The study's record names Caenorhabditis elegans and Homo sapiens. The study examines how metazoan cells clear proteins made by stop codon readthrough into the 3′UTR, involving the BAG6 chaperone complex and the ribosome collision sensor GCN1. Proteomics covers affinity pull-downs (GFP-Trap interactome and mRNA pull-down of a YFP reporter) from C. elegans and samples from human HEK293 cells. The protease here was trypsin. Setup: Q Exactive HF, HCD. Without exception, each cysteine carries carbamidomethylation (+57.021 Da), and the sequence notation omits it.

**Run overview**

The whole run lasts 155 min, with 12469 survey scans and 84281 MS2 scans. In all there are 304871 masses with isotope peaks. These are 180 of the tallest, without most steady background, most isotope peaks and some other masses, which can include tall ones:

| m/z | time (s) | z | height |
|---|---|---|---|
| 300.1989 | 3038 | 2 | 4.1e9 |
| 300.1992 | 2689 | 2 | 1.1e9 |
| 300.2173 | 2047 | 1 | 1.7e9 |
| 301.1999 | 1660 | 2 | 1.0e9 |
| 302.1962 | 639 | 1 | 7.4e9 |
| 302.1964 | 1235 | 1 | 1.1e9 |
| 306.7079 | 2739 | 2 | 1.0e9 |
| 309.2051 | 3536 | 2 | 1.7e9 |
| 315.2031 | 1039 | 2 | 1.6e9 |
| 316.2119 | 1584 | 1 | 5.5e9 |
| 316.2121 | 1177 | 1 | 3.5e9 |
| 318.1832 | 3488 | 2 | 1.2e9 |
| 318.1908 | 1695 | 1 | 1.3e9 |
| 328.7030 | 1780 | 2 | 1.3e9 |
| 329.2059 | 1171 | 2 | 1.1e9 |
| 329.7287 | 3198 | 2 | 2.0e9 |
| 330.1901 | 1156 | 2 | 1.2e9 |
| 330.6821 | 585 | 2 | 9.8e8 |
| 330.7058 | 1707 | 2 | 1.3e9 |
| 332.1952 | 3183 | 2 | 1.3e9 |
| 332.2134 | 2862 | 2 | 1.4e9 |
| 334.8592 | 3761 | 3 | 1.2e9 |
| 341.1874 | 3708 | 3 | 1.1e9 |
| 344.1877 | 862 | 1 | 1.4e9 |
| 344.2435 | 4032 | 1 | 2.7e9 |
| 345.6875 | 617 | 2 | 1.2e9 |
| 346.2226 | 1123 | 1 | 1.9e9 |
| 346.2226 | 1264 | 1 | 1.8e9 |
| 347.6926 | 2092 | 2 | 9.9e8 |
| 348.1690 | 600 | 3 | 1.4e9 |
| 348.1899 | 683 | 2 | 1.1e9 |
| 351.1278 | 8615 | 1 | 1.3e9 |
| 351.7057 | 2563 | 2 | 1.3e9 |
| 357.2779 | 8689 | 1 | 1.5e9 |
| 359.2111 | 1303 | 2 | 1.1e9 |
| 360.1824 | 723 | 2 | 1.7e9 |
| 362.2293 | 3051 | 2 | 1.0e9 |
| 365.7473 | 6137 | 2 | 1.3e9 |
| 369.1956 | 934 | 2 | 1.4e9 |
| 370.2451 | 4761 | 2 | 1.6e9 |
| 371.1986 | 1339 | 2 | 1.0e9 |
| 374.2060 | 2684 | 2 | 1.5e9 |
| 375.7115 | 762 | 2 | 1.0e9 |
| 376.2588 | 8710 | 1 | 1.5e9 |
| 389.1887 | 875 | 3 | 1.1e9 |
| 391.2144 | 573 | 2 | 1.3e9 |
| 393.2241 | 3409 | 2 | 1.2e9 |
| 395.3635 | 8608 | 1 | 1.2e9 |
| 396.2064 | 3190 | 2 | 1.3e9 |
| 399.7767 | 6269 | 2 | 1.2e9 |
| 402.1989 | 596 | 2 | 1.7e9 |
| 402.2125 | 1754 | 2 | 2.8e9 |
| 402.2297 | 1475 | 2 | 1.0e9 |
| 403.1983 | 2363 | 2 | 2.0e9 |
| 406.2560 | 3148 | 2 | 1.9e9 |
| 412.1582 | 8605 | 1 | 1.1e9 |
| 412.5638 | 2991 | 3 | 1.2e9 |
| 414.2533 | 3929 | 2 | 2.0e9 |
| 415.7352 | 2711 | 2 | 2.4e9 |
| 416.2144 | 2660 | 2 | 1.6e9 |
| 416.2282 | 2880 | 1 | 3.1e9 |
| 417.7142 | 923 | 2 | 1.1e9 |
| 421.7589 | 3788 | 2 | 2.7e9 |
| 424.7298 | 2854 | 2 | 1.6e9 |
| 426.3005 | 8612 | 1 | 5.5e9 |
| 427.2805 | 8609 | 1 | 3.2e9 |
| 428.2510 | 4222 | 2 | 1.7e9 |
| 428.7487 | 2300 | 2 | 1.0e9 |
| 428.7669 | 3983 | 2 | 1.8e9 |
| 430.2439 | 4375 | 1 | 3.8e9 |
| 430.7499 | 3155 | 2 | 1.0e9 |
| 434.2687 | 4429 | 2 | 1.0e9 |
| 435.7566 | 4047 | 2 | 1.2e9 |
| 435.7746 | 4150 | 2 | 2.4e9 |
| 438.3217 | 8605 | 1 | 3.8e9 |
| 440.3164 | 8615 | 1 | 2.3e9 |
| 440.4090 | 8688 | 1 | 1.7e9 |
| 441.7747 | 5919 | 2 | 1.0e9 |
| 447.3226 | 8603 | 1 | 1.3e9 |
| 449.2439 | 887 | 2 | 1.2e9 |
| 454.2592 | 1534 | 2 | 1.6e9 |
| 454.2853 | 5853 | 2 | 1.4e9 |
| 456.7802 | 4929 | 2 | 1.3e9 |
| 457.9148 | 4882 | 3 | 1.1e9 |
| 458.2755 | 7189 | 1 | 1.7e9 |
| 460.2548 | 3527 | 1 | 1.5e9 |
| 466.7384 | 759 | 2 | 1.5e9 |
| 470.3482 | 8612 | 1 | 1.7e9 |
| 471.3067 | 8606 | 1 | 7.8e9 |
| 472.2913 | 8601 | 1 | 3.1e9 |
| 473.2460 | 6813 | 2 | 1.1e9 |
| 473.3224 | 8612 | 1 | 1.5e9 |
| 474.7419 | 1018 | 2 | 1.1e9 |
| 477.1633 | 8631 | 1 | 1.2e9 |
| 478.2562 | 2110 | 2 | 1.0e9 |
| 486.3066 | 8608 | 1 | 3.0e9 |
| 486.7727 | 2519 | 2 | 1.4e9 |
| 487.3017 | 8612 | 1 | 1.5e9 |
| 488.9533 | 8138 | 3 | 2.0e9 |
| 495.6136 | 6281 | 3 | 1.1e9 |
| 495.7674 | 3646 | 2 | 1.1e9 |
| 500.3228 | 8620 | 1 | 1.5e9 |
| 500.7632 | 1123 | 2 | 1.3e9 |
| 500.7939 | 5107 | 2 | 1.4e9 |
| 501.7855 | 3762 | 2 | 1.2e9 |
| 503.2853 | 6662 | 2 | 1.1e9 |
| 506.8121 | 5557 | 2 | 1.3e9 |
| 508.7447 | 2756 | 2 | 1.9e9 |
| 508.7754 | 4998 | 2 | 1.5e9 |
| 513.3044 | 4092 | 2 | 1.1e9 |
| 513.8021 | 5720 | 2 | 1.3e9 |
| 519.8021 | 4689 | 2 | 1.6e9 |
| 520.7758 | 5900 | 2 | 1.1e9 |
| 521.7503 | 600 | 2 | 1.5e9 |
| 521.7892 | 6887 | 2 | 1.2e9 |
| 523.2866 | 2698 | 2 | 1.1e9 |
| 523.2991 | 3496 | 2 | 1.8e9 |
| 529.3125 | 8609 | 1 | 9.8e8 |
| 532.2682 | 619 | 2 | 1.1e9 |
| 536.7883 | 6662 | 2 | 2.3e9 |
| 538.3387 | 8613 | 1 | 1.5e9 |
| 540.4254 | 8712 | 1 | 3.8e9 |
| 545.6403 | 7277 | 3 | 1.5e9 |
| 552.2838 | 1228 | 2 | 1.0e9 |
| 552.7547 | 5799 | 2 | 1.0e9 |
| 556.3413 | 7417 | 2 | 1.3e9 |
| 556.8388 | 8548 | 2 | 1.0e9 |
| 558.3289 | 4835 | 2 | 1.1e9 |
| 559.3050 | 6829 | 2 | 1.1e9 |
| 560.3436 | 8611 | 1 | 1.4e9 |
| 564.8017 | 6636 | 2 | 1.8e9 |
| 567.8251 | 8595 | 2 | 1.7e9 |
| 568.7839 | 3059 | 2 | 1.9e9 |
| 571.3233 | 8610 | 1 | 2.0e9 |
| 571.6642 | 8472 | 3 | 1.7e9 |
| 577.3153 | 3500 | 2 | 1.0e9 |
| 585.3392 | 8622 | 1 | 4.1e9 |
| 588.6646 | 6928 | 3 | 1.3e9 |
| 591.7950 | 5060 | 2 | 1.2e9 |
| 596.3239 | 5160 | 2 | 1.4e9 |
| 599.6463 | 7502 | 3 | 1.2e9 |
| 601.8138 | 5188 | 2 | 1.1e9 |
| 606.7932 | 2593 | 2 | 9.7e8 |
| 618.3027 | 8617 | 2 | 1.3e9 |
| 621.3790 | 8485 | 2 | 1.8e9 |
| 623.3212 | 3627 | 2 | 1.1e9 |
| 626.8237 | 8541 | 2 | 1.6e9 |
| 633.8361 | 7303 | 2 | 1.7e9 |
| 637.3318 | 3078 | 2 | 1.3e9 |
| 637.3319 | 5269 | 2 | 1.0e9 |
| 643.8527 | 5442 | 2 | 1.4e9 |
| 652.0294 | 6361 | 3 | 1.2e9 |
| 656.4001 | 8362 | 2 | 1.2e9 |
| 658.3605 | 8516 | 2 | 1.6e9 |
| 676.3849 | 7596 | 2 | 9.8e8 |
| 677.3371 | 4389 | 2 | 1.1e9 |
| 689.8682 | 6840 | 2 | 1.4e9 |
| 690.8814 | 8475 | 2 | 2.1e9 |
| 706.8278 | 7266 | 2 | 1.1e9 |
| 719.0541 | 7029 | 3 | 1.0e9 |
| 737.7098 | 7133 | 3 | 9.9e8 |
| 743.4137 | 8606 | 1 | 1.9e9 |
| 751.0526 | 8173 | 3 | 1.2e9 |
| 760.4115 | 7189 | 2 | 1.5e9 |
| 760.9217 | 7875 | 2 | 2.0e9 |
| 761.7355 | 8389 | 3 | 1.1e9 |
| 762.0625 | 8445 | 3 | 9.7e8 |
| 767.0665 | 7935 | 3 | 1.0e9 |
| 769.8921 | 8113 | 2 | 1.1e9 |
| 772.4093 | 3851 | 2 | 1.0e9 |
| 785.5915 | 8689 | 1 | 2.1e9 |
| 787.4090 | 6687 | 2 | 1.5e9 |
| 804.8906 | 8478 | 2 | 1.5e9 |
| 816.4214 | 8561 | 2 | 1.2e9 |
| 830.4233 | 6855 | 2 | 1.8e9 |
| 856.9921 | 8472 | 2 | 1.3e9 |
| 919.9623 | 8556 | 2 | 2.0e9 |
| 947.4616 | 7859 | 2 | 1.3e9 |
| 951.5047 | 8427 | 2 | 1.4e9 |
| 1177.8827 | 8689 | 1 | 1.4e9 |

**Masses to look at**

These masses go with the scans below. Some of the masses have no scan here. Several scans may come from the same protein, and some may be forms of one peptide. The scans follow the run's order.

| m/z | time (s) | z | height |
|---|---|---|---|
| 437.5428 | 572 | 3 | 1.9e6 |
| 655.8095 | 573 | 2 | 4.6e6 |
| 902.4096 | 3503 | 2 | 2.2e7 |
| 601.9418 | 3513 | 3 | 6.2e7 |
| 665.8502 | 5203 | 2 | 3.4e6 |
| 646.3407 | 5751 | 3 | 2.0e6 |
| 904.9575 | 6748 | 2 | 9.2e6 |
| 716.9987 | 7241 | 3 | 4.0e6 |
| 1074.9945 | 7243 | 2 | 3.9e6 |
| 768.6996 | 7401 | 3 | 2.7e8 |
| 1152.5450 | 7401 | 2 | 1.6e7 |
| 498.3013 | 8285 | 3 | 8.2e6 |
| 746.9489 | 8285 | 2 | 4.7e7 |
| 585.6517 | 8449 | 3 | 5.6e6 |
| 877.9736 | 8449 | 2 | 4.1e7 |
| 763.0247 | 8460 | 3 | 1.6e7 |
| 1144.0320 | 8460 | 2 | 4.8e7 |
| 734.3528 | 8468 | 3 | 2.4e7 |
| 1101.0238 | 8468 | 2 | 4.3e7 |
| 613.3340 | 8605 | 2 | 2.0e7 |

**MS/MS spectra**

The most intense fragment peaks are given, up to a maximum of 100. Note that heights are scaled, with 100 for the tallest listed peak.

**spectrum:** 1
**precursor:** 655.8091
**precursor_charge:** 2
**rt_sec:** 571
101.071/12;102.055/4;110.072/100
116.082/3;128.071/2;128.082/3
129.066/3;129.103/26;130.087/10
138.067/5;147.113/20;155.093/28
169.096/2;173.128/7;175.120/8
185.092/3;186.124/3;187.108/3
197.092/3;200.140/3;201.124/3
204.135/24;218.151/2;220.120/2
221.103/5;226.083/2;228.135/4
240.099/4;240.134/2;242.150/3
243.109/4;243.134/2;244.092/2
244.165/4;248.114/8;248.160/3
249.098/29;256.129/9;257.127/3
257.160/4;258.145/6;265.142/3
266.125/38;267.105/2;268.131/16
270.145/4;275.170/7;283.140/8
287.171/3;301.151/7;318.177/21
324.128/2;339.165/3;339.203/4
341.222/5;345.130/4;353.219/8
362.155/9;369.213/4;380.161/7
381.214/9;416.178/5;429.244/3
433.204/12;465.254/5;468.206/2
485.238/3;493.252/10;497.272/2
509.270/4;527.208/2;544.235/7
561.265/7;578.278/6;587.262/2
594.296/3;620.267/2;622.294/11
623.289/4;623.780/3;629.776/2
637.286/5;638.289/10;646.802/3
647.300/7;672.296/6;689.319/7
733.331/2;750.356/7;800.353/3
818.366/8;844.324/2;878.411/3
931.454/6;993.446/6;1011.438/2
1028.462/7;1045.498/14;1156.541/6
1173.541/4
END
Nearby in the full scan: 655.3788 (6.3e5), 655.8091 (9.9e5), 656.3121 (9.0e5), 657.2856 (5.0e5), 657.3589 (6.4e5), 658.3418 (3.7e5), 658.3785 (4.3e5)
Peak labels: 101.071 imm. Q; 102.055 imm. E; 110.072 imm. H; 129.103 y1-H2O; 130.087 y1-NH3; 147.113 y1; 186.124 y2-H2O; 187.108 y2-NH3; 200.140 internal NL-CO; 204.135 y2; 228.135 internal NL; 243.109 internal QN; 243.134 internal LE; 244.092 internal QD; 248.114 b2-H2O; 249.098 b2-NH3; 266.125 b2; 301.151 y3-NH3; 318.177 y3; 362.155 b3-H2O; 416.178 y4-NH3; 433.204 y4; 465.254 a4; 485.238 internal QNLE; 493.252 b4; 544.235 y5-NH3; 561.265 y5; 578.278 y10-H2O++; 594.296 a5; 622.294 b5; 646.802 parent-H2O++; 647.300 parent-NH3++; 672.296 y6-NH3; 689.319 y6; 733.331 b6-NH3; 750.356 b6; 800.353 y7-H2O; 818.366 y7; 878.411 b7; 931.454 y8; 993.446 b8; 1028.462 y9-NH3; 1045.498 y9; 1156.541 y10-NH3; 1173.541 y10
Rank 1: HQNLEQQDNGK (prob. 99%)

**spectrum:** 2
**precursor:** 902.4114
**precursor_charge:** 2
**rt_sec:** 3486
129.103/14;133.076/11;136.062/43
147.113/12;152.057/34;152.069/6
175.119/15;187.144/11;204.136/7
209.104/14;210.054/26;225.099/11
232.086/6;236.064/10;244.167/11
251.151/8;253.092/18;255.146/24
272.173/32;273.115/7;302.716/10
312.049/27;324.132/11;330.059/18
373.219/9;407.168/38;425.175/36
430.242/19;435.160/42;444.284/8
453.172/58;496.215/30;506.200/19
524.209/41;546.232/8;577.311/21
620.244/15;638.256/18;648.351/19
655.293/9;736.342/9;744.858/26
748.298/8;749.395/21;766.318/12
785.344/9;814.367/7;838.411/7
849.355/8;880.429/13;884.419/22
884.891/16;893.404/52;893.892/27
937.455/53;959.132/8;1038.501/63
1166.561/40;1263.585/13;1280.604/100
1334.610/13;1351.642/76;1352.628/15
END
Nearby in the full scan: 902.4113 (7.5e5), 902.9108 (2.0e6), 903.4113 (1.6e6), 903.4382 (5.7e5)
Peak labels: 175.119 y1; 209.104 internal HA; 225.099 internal DH-CO; 253.092 internal DH; 255.146 y2-NH3; 272.173 y2; 324.132 internal ADH; 373.219 y3; 425.175 b8-H2O++; 430.242 y4; 435.160 b4-H2O; 453.172 b4; 496.215 a5; 506.200 b5-H2O; 524.209 b5; 577.311 y5; 620.244 b6-H2O; 638.256 b6; 648.351 y6; 736.342 y14-NH3++; 744.858 y14++; 748.298 b7-H2O; 749.395 y7; 766.318 b7; 849.355 b8-H2O; 880.429 y8; 893.404 parent-H2O++; 893.892 parent-NH3++; 937.455 y9; 1038.501 y10; 1166.561 y11; 1263.585 y12-NH3; 1280.604 y12; 1334.610 y13-NH3; 1351.642 y13
Rank 1: EADHANQTGMTAFGTPR (prob. 99%)

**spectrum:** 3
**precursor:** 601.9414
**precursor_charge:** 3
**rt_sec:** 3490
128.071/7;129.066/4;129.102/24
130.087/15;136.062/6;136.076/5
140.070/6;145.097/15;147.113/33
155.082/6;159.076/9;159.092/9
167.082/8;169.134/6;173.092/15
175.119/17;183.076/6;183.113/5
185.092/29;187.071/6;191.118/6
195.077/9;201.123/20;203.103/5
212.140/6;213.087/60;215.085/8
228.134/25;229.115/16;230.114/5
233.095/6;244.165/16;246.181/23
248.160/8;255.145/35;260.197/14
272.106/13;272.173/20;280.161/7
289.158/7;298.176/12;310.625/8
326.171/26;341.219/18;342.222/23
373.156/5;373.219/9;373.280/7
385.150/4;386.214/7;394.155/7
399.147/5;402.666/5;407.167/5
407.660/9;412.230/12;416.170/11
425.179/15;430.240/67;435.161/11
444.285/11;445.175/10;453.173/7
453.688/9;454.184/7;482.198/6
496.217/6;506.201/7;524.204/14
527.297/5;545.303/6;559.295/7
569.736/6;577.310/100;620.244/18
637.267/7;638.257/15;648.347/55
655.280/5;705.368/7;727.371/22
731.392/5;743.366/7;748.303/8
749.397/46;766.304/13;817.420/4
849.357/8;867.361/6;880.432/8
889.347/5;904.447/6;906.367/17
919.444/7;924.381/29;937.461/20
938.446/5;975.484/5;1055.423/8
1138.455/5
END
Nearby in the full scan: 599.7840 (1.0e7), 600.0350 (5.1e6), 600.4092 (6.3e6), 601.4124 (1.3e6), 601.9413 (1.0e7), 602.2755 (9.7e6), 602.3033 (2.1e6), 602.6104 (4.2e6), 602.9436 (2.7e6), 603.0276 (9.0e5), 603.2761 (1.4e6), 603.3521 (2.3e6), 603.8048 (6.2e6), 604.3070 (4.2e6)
The same neutral mass as scan 2, in a different charge state and at about the same time. The peaks in common include that scan's y2, y3, y4, y5, y6, y7, y8 and y9.
Peak labels: 159.076 internal TG; 173.092 a2; 175.119 y1; 183.076 b2-H2O; 187.071 internal AD; 215.085 internal MT-H2O; 230.114 internal QT; 233.095 internal MT; 255.145 y2-NH3; 272.173 y2; 289.158 y5++; 310.625 b6-H2O++; 373.219 y3; 412.230 y4-H2O; 425.179 b8-H2O++; 430.240 y4; 435.161 b4-H2O; 453.173 b4; 453.688 b9-H2O++; 454.184 b9-NH3++; 496.217 a5; 506.201 b5-H2O; 524.204 b5; 559.295 y5-H2O; 569.736 b11-H2O++; 577.310 y5; 620.244 b6-H2O; 638.257 b6; 648.347 y6; 731.392 y7-H2O; 748.303 b7-H2O; 749.397 y7; 766.304 b7; 849.357 b8-H2O; 867.361 b8; 880.432 y8; 906.367 b9-H2O; 919.444 y9-H2O; 924.381 b9; 937.461 y9; 1055.423 b10; 1138.455 b11-H2O
Rank 1: EADHANQTGMTAFGTPR (prob. 99%)

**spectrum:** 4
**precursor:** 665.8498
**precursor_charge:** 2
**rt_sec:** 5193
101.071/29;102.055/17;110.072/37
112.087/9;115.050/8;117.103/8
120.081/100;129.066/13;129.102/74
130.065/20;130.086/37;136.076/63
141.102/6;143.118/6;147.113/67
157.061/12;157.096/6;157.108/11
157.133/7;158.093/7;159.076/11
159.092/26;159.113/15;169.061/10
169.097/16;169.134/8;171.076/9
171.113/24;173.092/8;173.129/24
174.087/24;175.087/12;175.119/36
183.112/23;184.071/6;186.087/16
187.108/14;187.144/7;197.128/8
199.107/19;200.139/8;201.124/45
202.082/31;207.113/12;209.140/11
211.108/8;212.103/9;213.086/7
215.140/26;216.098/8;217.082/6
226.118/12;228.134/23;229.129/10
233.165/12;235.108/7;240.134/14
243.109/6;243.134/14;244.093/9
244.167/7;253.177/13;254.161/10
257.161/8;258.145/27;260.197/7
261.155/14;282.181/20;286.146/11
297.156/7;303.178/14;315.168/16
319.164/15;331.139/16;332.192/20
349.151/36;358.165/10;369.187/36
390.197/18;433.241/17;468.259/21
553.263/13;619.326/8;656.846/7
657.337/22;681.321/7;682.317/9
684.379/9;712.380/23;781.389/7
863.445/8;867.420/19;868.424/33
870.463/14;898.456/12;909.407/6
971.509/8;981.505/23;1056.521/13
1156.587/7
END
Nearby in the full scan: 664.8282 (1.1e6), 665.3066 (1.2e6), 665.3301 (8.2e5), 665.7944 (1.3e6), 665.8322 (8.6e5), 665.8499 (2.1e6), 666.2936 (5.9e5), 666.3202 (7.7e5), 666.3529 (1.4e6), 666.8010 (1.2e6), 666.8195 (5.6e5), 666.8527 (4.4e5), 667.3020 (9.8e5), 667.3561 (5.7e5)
Peak labels: 101.071 imm. Q; 112.087 imm. R-NH3; 120.081 imm. F; 129.102 y1-H2O; 130.086 y1-NH3; 147.113 y1; 159.092 imm. W; 254.161 b2; 257.161 y2-H2O; 258.145 y2-NH3; 315.168 y3-NH3; 332.192 y3; 369.187 b3; 433.241 y4; 468.259 b4; 619.326 y5; 656.846 parent-H2O++; 657.337 parent-NH3++; 684.379 a6; 712.380 b6; 863.445 y7; 870.463 a7; 898.456 b7; 981.505 b8-H2O; 1056.521 b9; 1156.587 y10-H2O
Rank 1: RPDVPFWTGQK (prob. 99%)

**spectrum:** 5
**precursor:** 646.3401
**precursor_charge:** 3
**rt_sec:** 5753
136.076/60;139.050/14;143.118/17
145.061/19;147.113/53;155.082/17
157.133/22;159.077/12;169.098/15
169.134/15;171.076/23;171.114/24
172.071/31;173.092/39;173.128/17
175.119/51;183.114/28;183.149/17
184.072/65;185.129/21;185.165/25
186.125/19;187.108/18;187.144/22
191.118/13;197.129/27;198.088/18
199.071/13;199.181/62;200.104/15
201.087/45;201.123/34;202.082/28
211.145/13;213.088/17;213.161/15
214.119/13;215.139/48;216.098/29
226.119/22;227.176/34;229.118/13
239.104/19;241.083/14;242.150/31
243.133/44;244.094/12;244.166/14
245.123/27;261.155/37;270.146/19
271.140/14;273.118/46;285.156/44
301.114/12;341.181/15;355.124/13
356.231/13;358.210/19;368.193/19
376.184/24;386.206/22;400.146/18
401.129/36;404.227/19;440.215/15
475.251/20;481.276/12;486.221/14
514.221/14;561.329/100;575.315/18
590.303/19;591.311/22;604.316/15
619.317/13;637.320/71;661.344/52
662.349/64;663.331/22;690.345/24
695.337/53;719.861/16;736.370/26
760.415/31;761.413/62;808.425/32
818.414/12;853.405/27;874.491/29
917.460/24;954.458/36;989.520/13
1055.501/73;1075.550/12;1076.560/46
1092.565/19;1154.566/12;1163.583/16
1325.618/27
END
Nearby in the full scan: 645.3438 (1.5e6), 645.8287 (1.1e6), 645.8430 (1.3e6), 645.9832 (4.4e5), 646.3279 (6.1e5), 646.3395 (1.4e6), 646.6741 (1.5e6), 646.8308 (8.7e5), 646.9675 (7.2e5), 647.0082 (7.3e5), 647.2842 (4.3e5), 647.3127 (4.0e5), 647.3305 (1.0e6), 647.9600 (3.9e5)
Peak labels: 136.076 imm. Y; 145.061 b2; 147.113 y1; 184.072 b3-H2O; 202.082 b3; 242.150 internal GAL; 245.123 a4; 271.140 internal GNV; 273.118 b4; 285.156 internal LGN; 301.114 internal ENG; 358.210 a5; 368.193 b5-H2O; 386.206 b5; 481.276 b6-H2O; 575.315 y5; 663.331 y12++; 690.345 y6; 719.861 y13++; 853.405 y7; 954.458 y8; 1055.501 y9; 1154.566 y10; 1325.618 y12
Rank 1: GSGALILGNVTTYDENGKK (prob. 99%)
Apparently also in the isolation window: QSSDIVAWASAR (2+), giving 175.119 y1; 216.098 b2; 404.227 y4; 590.303 y5; 661.344 y6; 760.415 y7; 1075.550 y10

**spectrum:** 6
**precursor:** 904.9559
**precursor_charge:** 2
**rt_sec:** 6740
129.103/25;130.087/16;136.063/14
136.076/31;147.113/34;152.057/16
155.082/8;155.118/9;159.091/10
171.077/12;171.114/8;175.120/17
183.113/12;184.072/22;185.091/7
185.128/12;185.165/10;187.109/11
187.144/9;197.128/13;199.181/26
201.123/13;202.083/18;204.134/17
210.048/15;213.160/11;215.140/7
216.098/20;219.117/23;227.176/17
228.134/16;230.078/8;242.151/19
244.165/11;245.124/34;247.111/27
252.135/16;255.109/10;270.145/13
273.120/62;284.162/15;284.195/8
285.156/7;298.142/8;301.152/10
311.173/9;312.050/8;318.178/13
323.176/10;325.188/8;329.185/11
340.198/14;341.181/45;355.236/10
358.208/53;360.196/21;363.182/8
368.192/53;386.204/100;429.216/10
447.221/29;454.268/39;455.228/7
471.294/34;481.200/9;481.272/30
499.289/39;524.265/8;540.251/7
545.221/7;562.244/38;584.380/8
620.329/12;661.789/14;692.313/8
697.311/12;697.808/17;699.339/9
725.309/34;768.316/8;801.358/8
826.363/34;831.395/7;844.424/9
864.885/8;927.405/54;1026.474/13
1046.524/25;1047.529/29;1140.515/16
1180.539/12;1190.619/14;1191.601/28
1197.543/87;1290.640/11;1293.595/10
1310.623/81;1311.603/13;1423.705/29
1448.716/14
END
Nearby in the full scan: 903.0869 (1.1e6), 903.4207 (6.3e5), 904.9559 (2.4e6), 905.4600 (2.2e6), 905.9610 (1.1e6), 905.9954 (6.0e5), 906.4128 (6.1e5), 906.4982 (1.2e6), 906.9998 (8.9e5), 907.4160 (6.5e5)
Against scan 5, the neutral mass is about 128.10 Da lighter. Recurring here: scan 5's b3, b4, b5 and y1. Shifted by that mass: scan 5's y5 to 447.221 (y4 here), y6 to 562.244 (y5 here), y7 to 725.309 (y6 here), y8 to 826.363 (y7 here), y9 to 927.405 (y8 here).
Peak labels: 129.103 y1-H2O; 130.087 y1-NH3; 136.076 imm. Y; 147.113 y1; 171.114 internal LG; 183.113 internal VT-H2O; 184.072 b3-H2O; 185.128 internal AL; 187.109 y2-NH3; 199.181 internal LI-CO; 201.123 internal VT; 202.083 b3; 204.134 y2; 216.098 internal SGA; 227.176 internal LI; 242.151 internal GAL; 245.124 a4; 255.109 b4-H2O; 273.120 b4; 284.195 internal ILG; 285.156 internal LGN; 301.152 y3-NH3; 318.178 y3; 329.185 internal SGAL; 355.236 internal GALI; 358.208 a5; 368.192 b5-H2O; 386.204 b5; 429.216 y4-H2O; 447.221 y4; 471.294 a6; 481.272 b6-H2O; 499.289 b6; 545.221 y5-NH3; 562.244 y5; 725.309 y6; 826.363 y7; 927.405 y8; 1026.474 y9; 1140.515 y10; 1197.543 y11; 1293.595 y12-NH3; 1310.623 y12; 1423.705 y13
Rank 1: GSGALILGNVTTYDENGK (prob. 99%)

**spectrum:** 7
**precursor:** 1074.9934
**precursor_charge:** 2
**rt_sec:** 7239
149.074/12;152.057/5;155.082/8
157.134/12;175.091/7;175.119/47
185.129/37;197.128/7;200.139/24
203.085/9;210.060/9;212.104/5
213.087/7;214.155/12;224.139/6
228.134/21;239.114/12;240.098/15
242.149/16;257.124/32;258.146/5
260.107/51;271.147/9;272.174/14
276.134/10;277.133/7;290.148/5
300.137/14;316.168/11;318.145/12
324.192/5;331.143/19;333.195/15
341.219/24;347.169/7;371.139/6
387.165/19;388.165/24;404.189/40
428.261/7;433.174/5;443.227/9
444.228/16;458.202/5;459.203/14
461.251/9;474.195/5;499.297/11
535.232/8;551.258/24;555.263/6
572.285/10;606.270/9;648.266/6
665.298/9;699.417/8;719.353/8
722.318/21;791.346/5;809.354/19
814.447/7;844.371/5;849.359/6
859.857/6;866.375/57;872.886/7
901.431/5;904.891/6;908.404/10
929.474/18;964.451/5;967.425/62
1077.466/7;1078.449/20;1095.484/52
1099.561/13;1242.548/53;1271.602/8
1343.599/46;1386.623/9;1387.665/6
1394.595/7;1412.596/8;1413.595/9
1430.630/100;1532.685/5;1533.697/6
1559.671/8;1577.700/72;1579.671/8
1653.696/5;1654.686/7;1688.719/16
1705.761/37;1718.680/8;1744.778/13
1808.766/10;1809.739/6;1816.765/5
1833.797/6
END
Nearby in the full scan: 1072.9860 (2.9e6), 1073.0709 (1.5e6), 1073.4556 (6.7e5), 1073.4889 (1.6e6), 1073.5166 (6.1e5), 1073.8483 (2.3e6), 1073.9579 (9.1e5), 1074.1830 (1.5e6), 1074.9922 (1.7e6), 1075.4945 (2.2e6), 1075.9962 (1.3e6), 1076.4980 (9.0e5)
Peak labels: 157.134 a2; 175.091 internal AM-CO; 175.119 y1; 185.129 b2; 203.085 internal AM; 257.124 internal QQ; 260.107 internal MQ; 276.134 internal QF; 290.148 y2; 316.168 b3; 331.143 internal AMQ; 347.169 y3; 387.165 y4-NH3; 388.165 internal MQQ; 404.189 y4; 444.228 b4; 459.203 internal AMQQ; 535.232 internal MQQF; 551.258 y5; 555.263 b5-NH3; 572.285 b5; 665.298 y6; 719.353 b6; 722.318 y7; 791.346 y8-H2O; 809.354 y8; 844.371 y16-H2O++; 849.359 y9-NH3; 866.375 y9; 908.404 y17-H2O++; 967.425 y10; 1077.466 y11-H2O; 1078.449 y11-NH3; 1095.484 y11; 1242.548 y12; 1343.599 y13; 1413.595 y14-NH3; 1430.630 y14; 1577.700 y15; 1688.719 y16-NH3; 1705.761 y16
Rank 1: IAMQQFSTFQTGSGNFGGDR (prob. 99%)

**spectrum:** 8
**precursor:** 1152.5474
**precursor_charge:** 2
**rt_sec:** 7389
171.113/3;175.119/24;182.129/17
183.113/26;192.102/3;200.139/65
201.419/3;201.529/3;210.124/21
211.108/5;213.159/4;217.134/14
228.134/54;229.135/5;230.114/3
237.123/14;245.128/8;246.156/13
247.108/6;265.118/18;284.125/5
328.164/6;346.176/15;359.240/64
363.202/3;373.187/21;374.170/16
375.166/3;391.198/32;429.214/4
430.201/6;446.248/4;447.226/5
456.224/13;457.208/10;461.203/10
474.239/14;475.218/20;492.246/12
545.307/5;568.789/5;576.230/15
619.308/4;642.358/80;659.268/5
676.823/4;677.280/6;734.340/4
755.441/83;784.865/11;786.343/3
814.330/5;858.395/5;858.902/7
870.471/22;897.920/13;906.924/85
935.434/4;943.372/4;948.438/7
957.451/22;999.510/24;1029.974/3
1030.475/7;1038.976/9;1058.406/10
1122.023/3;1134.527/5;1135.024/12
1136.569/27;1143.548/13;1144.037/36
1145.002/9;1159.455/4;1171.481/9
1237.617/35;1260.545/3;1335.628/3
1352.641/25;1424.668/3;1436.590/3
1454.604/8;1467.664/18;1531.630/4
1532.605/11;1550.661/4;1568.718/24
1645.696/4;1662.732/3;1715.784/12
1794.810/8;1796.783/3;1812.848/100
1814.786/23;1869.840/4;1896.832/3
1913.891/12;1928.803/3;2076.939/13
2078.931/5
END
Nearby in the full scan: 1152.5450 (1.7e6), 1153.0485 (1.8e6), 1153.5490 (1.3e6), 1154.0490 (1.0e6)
Peak labels: 175.119 y1; 200.139 a2; 210.124 b2-H2O; 211.108 b2-NH3; 217.134 internal PF-CO; 228.134 b2; 237.123 internal YT-CO; 245.128 internal PF; 246.156 y2; 247.108 internal YT-H2O; 265.118 internal YT; 284.125 internal PAD; 328.164 internal TPF-H2O; 346.176 internal TPF; 359.240 y3; 363.202 a3; 373.187 b3-H2O; 374.170 b3-NH3; 391.198 b3; 447.226 internal TPFT; 461.203 internal PFTD; 474.239 b4-H2O; 475.218 b4-NH3; 492.246 b4; 545.307 y5; 568.789 y10++; 576.230 internal PFTDD; 619.308 y11++; 642.358 y6; 676.823 y12++; 677.280 internal PFTDDT; 734.340 y13++; 755.441 y7; 784.865 y14++; 858.395 y15++; 858.902 y15++ isotope; 870.471 y8; 897.920 y16-H2O++; 906.924 y16++; 948.438 y17-H2O++; 957.451 y17++; 999.510 y9; 1029.974 b18++; 1030.475 y18-NH3++; 1038.976 y18++; 1136.569 y10; 1143.548 parent-H2O++; 1144.037 parent-NH3++; 1237.617 y11; 1335.628 y12-NH3; 1352.641 y12; 1467.664 y13; 1531.630 b13-H2O; 1568.718 y14; 1645.696 b14-NH3; 1662.732 b14; 1715.784 y15; 1812.848 y16; 1913.891 y17; 2076.939 y18
Rank 1: QVYTPFTDDTHEDLPADIAR (prob. 99%)

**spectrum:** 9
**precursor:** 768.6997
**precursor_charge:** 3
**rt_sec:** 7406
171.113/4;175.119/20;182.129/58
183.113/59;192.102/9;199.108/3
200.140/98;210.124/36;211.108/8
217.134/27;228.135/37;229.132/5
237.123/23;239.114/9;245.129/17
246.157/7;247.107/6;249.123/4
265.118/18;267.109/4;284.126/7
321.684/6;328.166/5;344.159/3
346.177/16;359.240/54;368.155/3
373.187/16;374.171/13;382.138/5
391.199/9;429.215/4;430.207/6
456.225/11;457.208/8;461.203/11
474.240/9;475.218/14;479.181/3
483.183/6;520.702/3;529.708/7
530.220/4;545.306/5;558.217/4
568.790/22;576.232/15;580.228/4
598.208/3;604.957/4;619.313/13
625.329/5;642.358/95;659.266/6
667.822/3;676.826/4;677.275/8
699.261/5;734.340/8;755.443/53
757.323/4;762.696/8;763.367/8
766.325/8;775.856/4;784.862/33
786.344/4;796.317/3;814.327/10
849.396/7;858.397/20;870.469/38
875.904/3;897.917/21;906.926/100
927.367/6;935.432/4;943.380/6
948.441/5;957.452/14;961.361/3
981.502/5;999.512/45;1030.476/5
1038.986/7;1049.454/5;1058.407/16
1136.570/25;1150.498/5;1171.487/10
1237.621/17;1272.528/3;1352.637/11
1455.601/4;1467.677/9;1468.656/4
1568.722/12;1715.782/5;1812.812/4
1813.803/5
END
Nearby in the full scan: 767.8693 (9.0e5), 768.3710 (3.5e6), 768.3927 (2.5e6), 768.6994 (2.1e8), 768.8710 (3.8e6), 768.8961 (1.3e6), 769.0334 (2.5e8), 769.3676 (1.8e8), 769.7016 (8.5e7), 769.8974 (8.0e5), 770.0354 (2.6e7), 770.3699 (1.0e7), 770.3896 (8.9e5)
The same neutral mass as scan 8, at another charge and at about the same time. Recurring here: scan 8's y13++, y14, y14++, y15, y15++, y16++, y17++ and y18++.
Peak labels: 171.113 internal TP-CO; 175.119 y1; 199.108 internal TP; 200.140 a2; 210.124 b2-H2O; 211.108 b2-NH3; 217.134 internal PF-CO; 228.135 b2; 229.132 y2-NH3; 237.123 internal YT-CO; 239.114 internal TH; 245.129 internal PF; 246.157 y2; 247.107 internal YT-H2O; 249.123 internal FT; 265.118 internal YT; 267.109 internal HE; 284.126 internal PAD; 321.684 y6++; 328.166 internal TPF-H2O; 346.177 internal TPF; 359.240 y3; 368.155 internal THE; 373.187 b3-H2O; 374.171 b3-NH3; 382.138 internal HED; 391.199 b3; 461.203 internal PFTD; 474.240 b4-H2O; 475.218 b4-NH3; 479.181 internal FTDD; 483.183 internal DTHE; 545.306 y5; 568.790 y10++; 576.232 internal PFTDD; 619.313 y11++; 625.329 y6-NH3; 642.358 y6; 667.822 y12-H2O++; 676.826 y12++; 677.275 internal PFTDDT; 734.340 y13++; 755.443 y7; 762.696 parent-H2O+++; 766.325 b13-H2O++; 775.856 y14-H2O++; 784.862 y14++; 849.396 y15-H2O++; 858.397 y15++; 870.469 y8; 897.917 y16-H2O++; 906.926 y16++; 948.441 y17-H2O++; 957.452 y17++; 981.502 y9-H2O; 999.512 y9; 1030.476 y18-NH3++; 1038.986 y18++; 1049.454 b9-H2O; 1136.570 y10; 1150.498 b10-H2O; 1237.621 y11; 1352.637 y12; 1467.677 y13; 1568.722 y14; 1715.782 y15; 1813.803 b16-NH3
Rank 1: QVYTPFTDDTHEDLPADIAR (prob. 99%)

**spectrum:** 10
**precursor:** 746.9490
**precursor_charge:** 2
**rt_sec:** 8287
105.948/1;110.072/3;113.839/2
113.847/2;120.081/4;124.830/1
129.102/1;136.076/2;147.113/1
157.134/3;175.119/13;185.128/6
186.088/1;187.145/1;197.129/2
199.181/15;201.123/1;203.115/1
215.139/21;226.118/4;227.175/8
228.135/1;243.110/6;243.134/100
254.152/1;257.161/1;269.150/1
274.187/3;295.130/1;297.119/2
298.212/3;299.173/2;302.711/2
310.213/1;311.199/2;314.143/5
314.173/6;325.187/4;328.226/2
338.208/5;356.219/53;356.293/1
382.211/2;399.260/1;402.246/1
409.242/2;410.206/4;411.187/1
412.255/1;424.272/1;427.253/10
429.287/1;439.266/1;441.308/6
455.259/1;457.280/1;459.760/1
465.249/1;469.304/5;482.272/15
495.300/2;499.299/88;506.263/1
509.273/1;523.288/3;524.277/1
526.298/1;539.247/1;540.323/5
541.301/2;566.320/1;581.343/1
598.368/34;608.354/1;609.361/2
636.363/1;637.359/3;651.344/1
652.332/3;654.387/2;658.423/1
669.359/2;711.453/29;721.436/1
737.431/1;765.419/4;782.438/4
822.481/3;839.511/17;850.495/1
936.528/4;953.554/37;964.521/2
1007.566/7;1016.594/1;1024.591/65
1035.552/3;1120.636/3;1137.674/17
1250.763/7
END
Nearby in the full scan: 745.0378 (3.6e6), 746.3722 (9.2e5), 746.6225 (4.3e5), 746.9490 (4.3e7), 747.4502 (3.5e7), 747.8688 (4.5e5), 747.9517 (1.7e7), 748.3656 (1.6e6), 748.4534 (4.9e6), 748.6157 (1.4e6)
Peak labels: 157.134 internal IA-CO; 175.119 y1; 185.128 internal IA; 186.088 internal AN; 197.129 internal VP; 199.181 internal LI-CO; 215.139 a2; 226.118 internal PQ; 227.175 internal LI; 228.135 internal QV; 243.110 internal NQ; 243.134 b2; 257.161 y2-NH3; 274.187 y2; 298.212 internal LIA; 299.173 internal IAN; 310.213 internal IVP; 314.143 internal ANQ; 325.187 internal VPQ; 328.226 a3; 338.208 b3-H2O; 356.219 b3; 402.246 y3; 412.255 internal LIAN; 427.253 internal ELIA; 441.308 a4; 455.259 internal NQIV; 469.304 b4; 482.272 y4-NH3; 499.299 y4; 581.343 y5-NH3; 598.368 y5; 637.359 b6-NH3; 654.387 b6; 711.453 y6; 765.419 b7-NH3; 782.438 b7; 822.481 y7-NH3; 839.511 y7; 936.528 y8-NH3; 953.554 y8; 1007.566 y9-NH3; 1024.591 y9; 1137.674 y10; 1250.763 y11
Rank 1: LELIANQIVPQVR (prob. 99%)

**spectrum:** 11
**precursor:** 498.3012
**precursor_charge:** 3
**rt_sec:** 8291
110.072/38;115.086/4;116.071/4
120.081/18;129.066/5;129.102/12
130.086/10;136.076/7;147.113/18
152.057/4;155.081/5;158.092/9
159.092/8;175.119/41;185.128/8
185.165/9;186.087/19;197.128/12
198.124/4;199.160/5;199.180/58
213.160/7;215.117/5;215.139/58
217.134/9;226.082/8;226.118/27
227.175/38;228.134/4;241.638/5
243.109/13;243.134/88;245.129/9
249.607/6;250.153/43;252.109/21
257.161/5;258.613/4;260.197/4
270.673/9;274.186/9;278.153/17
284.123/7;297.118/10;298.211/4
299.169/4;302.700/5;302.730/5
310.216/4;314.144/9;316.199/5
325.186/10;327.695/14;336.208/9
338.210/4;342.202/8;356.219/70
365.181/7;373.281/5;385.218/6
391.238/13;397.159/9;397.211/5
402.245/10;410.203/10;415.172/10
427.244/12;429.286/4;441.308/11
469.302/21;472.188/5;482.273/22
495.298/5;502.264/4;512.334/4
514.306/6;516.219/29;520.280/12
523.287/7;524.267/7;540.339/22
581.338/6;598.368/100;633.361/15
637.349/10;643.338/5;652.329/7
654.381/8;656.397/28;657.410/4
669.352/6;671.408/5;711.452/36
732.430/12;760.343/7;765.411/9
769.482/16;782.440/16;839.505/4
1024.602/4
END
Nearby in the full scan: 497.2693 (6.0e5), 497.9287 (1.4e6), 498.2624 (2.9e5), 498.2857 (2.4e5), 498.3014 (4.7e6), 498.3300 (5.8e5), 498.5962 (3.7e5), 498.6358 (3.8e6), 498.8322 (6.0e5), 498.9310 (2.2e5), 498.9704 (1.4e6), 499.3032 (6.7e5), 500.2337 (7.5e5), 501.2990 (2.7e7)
The same neutral mass as scan 10, in a different charge state and at about the same time. Shared peaks include scan 10's b6, b7, y1, y2, y3, y5, y6 and y7.
Peak labels: 158.092 y1-NH3; 175.119 y1; 185.128 internal IA; 185.165 internal IV-CO; 186.087 internal AN; 197.128 internal VP; 198.124 internal PQ-CO; 199.180 internal LI-CO; 213.160 internal IV; 215.139 a2; 226.118 internal PQ; 227.175 internal LI; 228.134 internal QV; 241.638 y4-NH3++; 243.109 internal NQ; 243.134 b2; 250.153 y4++; 257.161 y2-NH3; 274.186 y2; 298.211 internal LIA; 299.169 internal IAN; 314.144 internal ANQ; 325.186 internal VPQ; 338.210 b3-H2O; 356.219 b3; 385.218 y3-NH3; 402.245 y3; 441.308 a4; 469.302 b4; 482.273 y4-NH3; 540.339 b5; 581.338 y5-NH3; 598.368 y5; 637.349 b6-NH3; 654.381 b6; 711.452 y6; 765.411 b7-NH3; 782.440 b7; 839.505 y7
Rank 1: LELIANQIVPQVR (prob. 99%)
Apparently also in the isolation window: HNYTPFVIELMK (3+), giving 147.113 y1; 252.109 b2; 278.153 y2; 391.238 y3; 415.172 b3; 516.219 b4; 520.280 y4; 633.361 y5; 732.430 y6; 760.343 b6

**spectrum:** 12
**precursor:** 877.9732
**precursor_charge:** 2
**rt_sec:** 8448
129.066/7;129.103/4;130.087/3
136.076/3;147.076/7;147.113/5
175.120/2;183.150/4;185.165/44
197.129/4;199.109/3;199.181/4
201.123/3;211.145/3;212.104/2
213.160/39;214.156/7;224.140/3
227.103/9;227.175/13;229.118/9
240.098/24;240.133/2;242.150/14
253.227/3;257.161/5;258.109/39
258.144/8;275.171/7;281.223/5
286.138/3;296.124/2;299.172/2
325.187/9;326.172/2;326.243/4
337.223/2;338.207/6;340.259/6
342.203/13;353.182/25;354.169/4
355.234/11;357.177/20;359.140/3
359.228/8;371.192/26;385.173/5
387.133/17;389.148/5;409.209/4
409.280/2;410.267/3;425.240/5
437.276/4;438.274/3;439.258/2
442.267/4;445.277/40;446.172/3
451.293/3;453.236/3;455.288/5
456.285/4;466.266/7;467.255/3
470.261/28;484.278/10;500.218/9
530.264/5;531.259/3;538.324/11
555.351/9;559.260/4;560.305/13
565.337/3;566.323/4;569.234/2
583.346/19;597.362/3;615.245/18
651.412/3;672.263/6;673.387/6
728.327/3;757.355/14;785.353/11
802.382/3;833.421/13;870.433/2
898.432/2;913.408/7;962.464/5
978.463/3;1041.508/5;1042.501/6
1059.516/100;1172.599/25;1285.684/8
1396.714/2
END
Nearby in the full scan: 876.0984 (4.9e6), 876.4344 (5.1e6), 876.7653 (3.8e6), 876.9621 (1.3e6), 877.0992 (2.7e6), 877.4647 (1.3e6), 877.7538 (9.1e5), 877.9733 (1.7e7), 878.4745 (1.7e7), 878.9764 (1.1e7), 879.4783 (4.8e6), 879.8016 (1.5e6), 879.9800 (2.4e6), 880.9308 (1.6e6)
Peak labels: 129.103 y1-H2O; 130.087 y1-NH3; 147.113 y1; 183.150 internal LP-CO; 185.165 a2; 199.109 internal PE-CO; 199.181 internal LL-CO; 201.123 internal VE-CO; 211.145 internal LP; 213.160 b2; 214.156 internal QL-CO; 227.103 internal PE; 227.175 internal LL; 229.118 internal VE; 240.098 internal EQ-H2O; 242.150 internal QL; 257.161 y2-H2O; 258.109 internal EQ; 258.144 y2-NH3; 275.171 y2; 286.138 internal LDG; 299.172 internal GLQ; 342.203 b3; 353.182 internal EQL-H2O; 355.234 internal QLL; 357.177 internal VEQ; 371.192 internal EQL; 387.133 internal PEC; 389.148 internal CLD; 442.267 a4; 445.277 y4; 446.172 internal CLDG; 453.236 b4-NH3; 470.261 b4; 484.278 internal EQLL; 500.218 internal LPEC; 530.264 y9++; 555.351 a5; 560.305 y5; 565.337 b5-H2O; 566.323 b5-NH3; 583.346 b5; 615.245 internal PECLD; 672.263 internal PECLDG; 673.387 y6; 833.421 y7; 962.464 y8; 1041.508 y9-H2O; 1059.516 y9; 1172.599 y10; 1285.684 y11; 1396.714 y12-NH3
Rank 1: LVEQLLPECLDGLQK (prob. 99%)

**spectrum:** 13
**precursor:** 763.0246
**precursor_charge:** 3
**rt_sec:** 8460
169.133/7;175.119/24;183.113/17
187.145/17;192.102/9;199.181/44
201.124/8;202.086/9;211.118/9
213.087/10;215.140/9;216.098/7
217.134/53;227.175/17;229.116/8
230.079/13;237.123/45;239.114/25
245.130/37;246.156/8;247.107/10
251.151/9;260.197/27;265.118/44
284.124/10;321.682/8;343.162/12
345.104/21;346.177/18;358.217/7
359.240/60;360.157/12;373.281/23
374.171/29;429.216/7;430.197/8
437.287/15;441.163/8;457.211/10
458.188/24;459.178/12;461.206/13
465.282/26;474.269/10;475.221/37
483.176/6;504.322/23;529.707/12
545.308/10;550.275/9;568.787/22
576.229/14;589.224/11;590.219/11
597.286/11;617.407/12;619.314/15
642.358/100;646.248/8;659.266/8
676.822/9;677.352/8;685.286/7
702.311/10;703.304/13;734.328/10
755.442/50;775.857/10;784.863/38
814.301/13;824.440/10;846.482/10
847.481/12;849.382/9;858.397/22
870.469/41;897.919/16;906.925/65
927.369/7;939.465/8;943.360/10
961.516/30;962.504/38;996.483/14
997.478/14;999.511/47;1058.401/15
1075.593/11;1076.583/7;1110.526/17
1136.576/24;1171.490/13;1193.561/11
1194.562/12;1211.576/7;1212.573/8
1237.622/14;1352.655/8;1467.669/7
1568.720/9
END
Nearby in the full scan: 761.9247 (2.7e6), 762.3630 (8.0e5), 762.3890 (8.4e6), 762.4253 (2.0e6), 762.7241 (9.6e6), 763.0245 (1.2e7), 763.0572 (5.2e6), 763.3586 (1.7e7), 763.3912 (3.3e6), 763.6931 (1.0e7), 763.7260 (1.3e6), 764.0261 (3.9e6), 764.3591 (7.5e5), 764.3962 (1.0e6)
Relative to scan 9, the neutral mass is about 17.03 Da lighter. The peaks in common include scan 9's y11++, y12, y12++, y13, y14, y14++, y15++ and y16++. Moved by the same mass: that scan's b3 to 374.171.
Peak labels: 175.119 y1; 183.113 a2; 211.118 internal TH-CO; 217.134 internal PF-CO; 237.123 internal YT-CO; 239.114 internal TH; 245.130 internal PF; 246.156 y2; 247.107 internal YT-H2O; 265.118 internal YT; 284.124 internal PAD; 321.682 y6++; 346.177 a3; 359.240 y3; 374.171 b3; 457.211 b4-H2O; 458.188 b4-NH3; 461.206 internal PFTD; 474.269 y4; 475.221 b4; 545.308 y5; 568.787 y10++; 576.229 internal PFTDD; 619.314 y11++; 642.358 y6; 676.822 y12++; 702.311 b6-NH3; 755.442 y7; 775.857 y14-H2O++; 784.863 y14++; 858.397 y15++; 870.469 y8; 897.919 y16-H2O++; 906.925 y16++; 999.511 y9; 1136.576 y10; 1237.622 y11; 1352.655 y12; 1467.669 y13; 1568.720 y14
Rank 1: [-17.0265]-QVYTPFTDDTHEDLPADIAR (prob. 99%)

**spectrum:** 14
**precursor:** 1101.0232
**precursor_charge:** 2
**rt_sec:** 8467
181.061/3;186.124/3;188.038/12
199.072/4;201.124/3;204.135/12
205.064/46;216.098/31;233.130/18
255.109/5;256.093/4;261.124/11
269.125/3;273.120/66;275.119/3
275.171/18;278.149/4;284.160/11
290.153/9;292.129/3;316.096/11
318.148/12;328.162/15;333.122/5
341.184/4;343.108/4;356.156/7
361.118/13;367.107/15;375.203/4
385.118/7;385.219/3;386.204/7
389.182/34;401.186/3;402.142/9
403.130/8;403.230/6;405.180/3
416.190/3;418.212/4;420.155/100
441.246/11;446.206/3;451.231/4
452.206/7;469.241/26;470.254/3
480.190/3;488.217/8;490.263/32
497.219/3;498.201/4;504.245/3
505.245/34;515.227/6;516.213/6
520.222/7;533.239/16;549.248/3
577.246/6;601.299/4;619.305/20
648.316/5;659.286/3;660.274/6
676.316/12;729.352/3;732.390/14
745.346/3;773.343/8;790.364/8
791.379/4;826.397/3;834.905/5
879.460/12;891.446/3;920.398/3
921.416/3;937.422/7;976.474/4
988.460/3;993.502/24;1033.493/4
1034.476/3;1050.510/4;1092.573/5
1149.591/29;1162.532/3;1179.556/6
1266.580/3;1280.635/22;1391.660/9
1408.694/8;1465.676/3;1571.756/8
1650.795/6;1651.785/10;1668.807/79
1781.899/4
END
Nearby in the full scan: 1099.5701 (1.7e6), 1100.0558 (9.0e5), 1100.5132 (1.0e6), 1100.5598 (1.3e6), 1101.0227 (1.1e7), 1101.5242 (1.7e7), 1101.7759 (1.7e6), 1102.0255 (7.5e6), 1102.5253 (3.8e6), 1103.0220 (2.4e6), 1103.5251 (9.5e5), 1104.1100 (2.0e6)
Peak labels: 186.124 y2-H2O; 199.072 b2-NH3; 204.135 y2; 205.064 internal GM[+15.9949]; 216.098 b2; 233.130 internal PY-CO; 255.109 b3-H2O; 256.093 b3-NH3; 261.124 internal PY; 273.120 b3; 275.171 y3; 292.129 internal YQ; 318.148 internal GM[+15.9949]I; 333.122 internal QGM[+15.9949]; 356.156 b4-CH4SO; 375.203 internal NFL; 385.219 y4-H2O; 386.204 y4-NH3; 389.182 internal PYQ; 402.142 b4-H2O; 403.130 b4-NH3; 403.230 y4; 418.212 internal GVNF; 420.155 b4; 446.206 internal QGM[+15.9949]I; 469.241 b5-CH4SO; 480.190 internal YQMG; 490.263 y5; 504.245 internal NFLE; 505.245 a5; 515.227 b5-H2O; 516.213 b5-NH3; 520.222 internal PYQM; 533.239 b5; 577.246 internal PYQMG; 601.299 y6-H2O; 619.305 y6; 676.316 internal PYQMGV; 732.390 y7; 826.397 y15-NH3++; 834.905 y15++; 879.460 y8; 891.446 y16++; 921.416 b8; 976.474 y9-NH3; 988.460 b9-CH4SO; 993.502 y9; 1092.573 y10; 1149.591 y11; 1280.635 y12; 1391.660 y13-NH3; 1408.694 y13; 1571.756 y14; 1650.795 y15-H2O; 1651.785 y15-NH3; 1668.807 y15; 1781.899 y16
Rank 1: SQGM[+15.9949]IPYQMGVNFLESQAGK (prob. 99%)

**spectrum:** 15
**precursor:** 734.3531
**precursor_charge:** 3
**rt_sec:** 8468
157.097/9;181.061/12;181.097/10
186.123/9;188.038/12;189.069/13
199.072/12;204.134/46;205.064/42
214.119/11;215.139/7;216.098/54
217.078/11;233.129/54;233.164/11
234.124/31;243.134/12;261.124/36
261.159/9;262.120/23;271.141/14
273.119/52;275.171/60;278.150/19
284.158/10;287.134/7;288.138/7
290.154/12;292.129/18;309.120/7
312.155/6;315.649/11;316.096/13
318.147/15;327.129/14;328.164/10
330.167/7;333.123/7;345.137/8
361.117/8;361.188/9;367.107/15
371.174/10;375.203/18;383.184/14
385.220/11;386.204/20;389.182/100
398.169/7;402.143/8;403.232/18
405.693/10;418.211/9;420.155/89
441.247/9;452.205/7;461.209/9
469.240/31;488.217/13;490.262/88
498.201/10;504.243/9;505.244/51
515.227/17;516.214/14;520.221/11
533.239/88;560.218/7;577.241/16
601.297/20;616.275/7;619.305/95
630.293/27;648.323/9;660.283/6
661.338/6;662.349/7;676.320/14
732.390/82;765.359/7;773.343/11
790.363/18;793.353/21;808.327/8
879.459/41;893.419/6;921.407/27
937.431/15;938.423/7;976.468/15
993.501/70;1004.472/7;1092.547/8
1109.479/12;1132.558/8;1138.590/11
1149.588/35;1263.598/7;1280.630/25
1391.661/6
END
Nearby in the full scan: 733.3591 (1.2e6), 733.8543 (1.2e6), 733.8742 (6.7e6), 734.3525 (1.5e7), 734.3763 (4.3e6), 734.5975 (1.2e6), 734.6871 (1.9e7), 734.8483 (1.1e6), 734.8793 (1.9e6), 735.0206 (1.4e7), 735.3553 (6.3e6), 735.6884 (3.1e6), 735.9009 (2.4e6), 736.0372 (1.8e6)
The same neutral mass as scan 14, at another charge and at about the same time. Shared peaks include that scan's y4, y5, y6, y7, y8, y9, y11 and y12.
Peak labels: 157.097 internal GV; 186.123 y2-H2O; 189.069 internal MG; 199.072 b2-NH3; 204.134 y2; 205.064 internal GM[+15.9949]; 214.119 internal VN; 215.139 internal LE-CO; 216.098 b2; 233.129 internal PY-CO; 233.164 internal FL-CO; 234.124 internal NF-CO; 243.134 internal LE; 261.124 internal PY; 261.159 internal FL; 262.120 internal NF; 271.141 internal GVN; 273.119 b3; 275.171 y3; 287.134 internal SQA; 288.138 internal MGV; 292.129 internal YQ; 312.155 internal LES-H2O; 318.147 internal GM[+15.9949]I; 330.167 internal LES; 333.123 internal QGM[+15.9949]; 361.188 internal VNF; 375.203 internal NFL; 385.220 y4-H2O; 386.204 y4-NH3; 389.182 internal PYQ; 402.143 b4-H2O; 403.232 y4; 418.211 internal GVNF; 420.155 b4; 469.240 b5-CH4SO; 490.262 y5; 504.243 internal NFLE; 505.244 a5; 515.227 b5-H2O; 516.214 b5-NH3; 520.221 internal PYQM; 533.239 b5; 577.241 internal PYQMG; 601.297 y6-H2O; 619.305 y6; 630.293 b6; 732.390 y7; 765.359 a7; 793.353 b7; 879.459 y8; 893.419 a8; 921.407 b8; 976.468 y9-NH3; 993.501 y9; 1109.479 b10; 1132.558 y11-NH3; 1149.588 y11; 1263.598 y12-NH3; 1280.630 y12; 1391.661 y13-NH3
Rank 1: SQGM[+15.9949]IPYQMGVNFLESQAGK (prob. 99%)

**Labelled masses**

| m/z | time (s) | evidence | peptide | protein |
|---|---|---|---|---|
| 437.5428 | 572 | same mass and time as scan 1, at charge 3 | HQNLEQQDNGK | usp-5 |
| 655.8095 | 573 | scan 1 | HQNLEQQDNGK | usp-5 |
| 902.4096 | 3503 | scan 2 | EADHANQTGMTAFGTPR | clik-1 |
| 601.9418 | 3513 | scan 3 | EADHANQTGMTAFGTPR | clik-1 |
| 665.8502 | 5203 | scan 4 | RPDVPFWTGQK | clik-1 |
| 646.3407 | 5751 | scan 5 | GSGALILGNVTTYDENGKK | maoc-1 |
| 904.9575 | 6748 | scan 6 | GSGALILGNVTTYDENGK | maoc-1 |
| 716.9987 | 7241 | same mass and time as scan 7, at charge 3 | IAMQQFSTFQTGSGNFGGDR | maoc-1 |
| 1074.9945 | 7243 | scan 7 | IAMQQFSTFQTGSGNFGGDR | maoc-1 |
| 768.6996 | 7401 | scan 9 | QVYTPFTDDTHEDLPADIAR | clik-1 |
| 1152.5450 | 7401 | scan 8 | QVYTPFTDDTHEDLPADIAR | clik-1 |
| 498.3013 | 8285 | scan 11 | LELIANQIVPQVR | vha-8 |
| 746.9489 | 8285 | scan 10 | LELIANQIVPQVR | vha-8 |
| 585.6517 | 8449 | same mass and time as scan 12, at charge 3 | LVEQLLPECLDGLQK | vha-8 |
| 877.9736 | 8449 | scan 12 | LVEQLLPECLDGLQK | vha-8 |
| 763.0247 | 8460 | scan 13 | [-17.0265]-QVYTPFTDDTHEDLPADIAR | clik-1 |
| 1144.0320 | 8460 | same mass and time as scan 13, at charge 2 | [-17.0265]-QVYTPFTDDTHEDLPADIAR | clik-1 |
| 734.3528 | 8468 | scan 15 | SQGM[+15.9949]IPYQMGVNFLESQAGK | clik-1 |
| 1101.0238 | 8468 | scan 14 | SQGM[+15.9949]IPYQMGVNFLESQAGK | clik-1 |
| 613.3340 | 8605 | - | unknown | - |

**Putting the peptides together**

- Scans 2, 3, 4, 8, 9, 13, 14 and 15: 4 peptides of Calponin-like protein OV9M (clik-1, Q23050). These scans cover residues 321-340 and 348-395 of its 406 residues.
- Scans 5, 6 and 7: 3 peptides of MaoC-like domain-containing protein (maoc-1, Q19058). These scans cover residues 110-148 of its 298 residues.
- Scans 10, 11 and 12: 2 peptides of V-type proton ATPase subunit E (vha-8, Q95X44). These scans cover residues 143-157 and 200-212 of its 226 residues.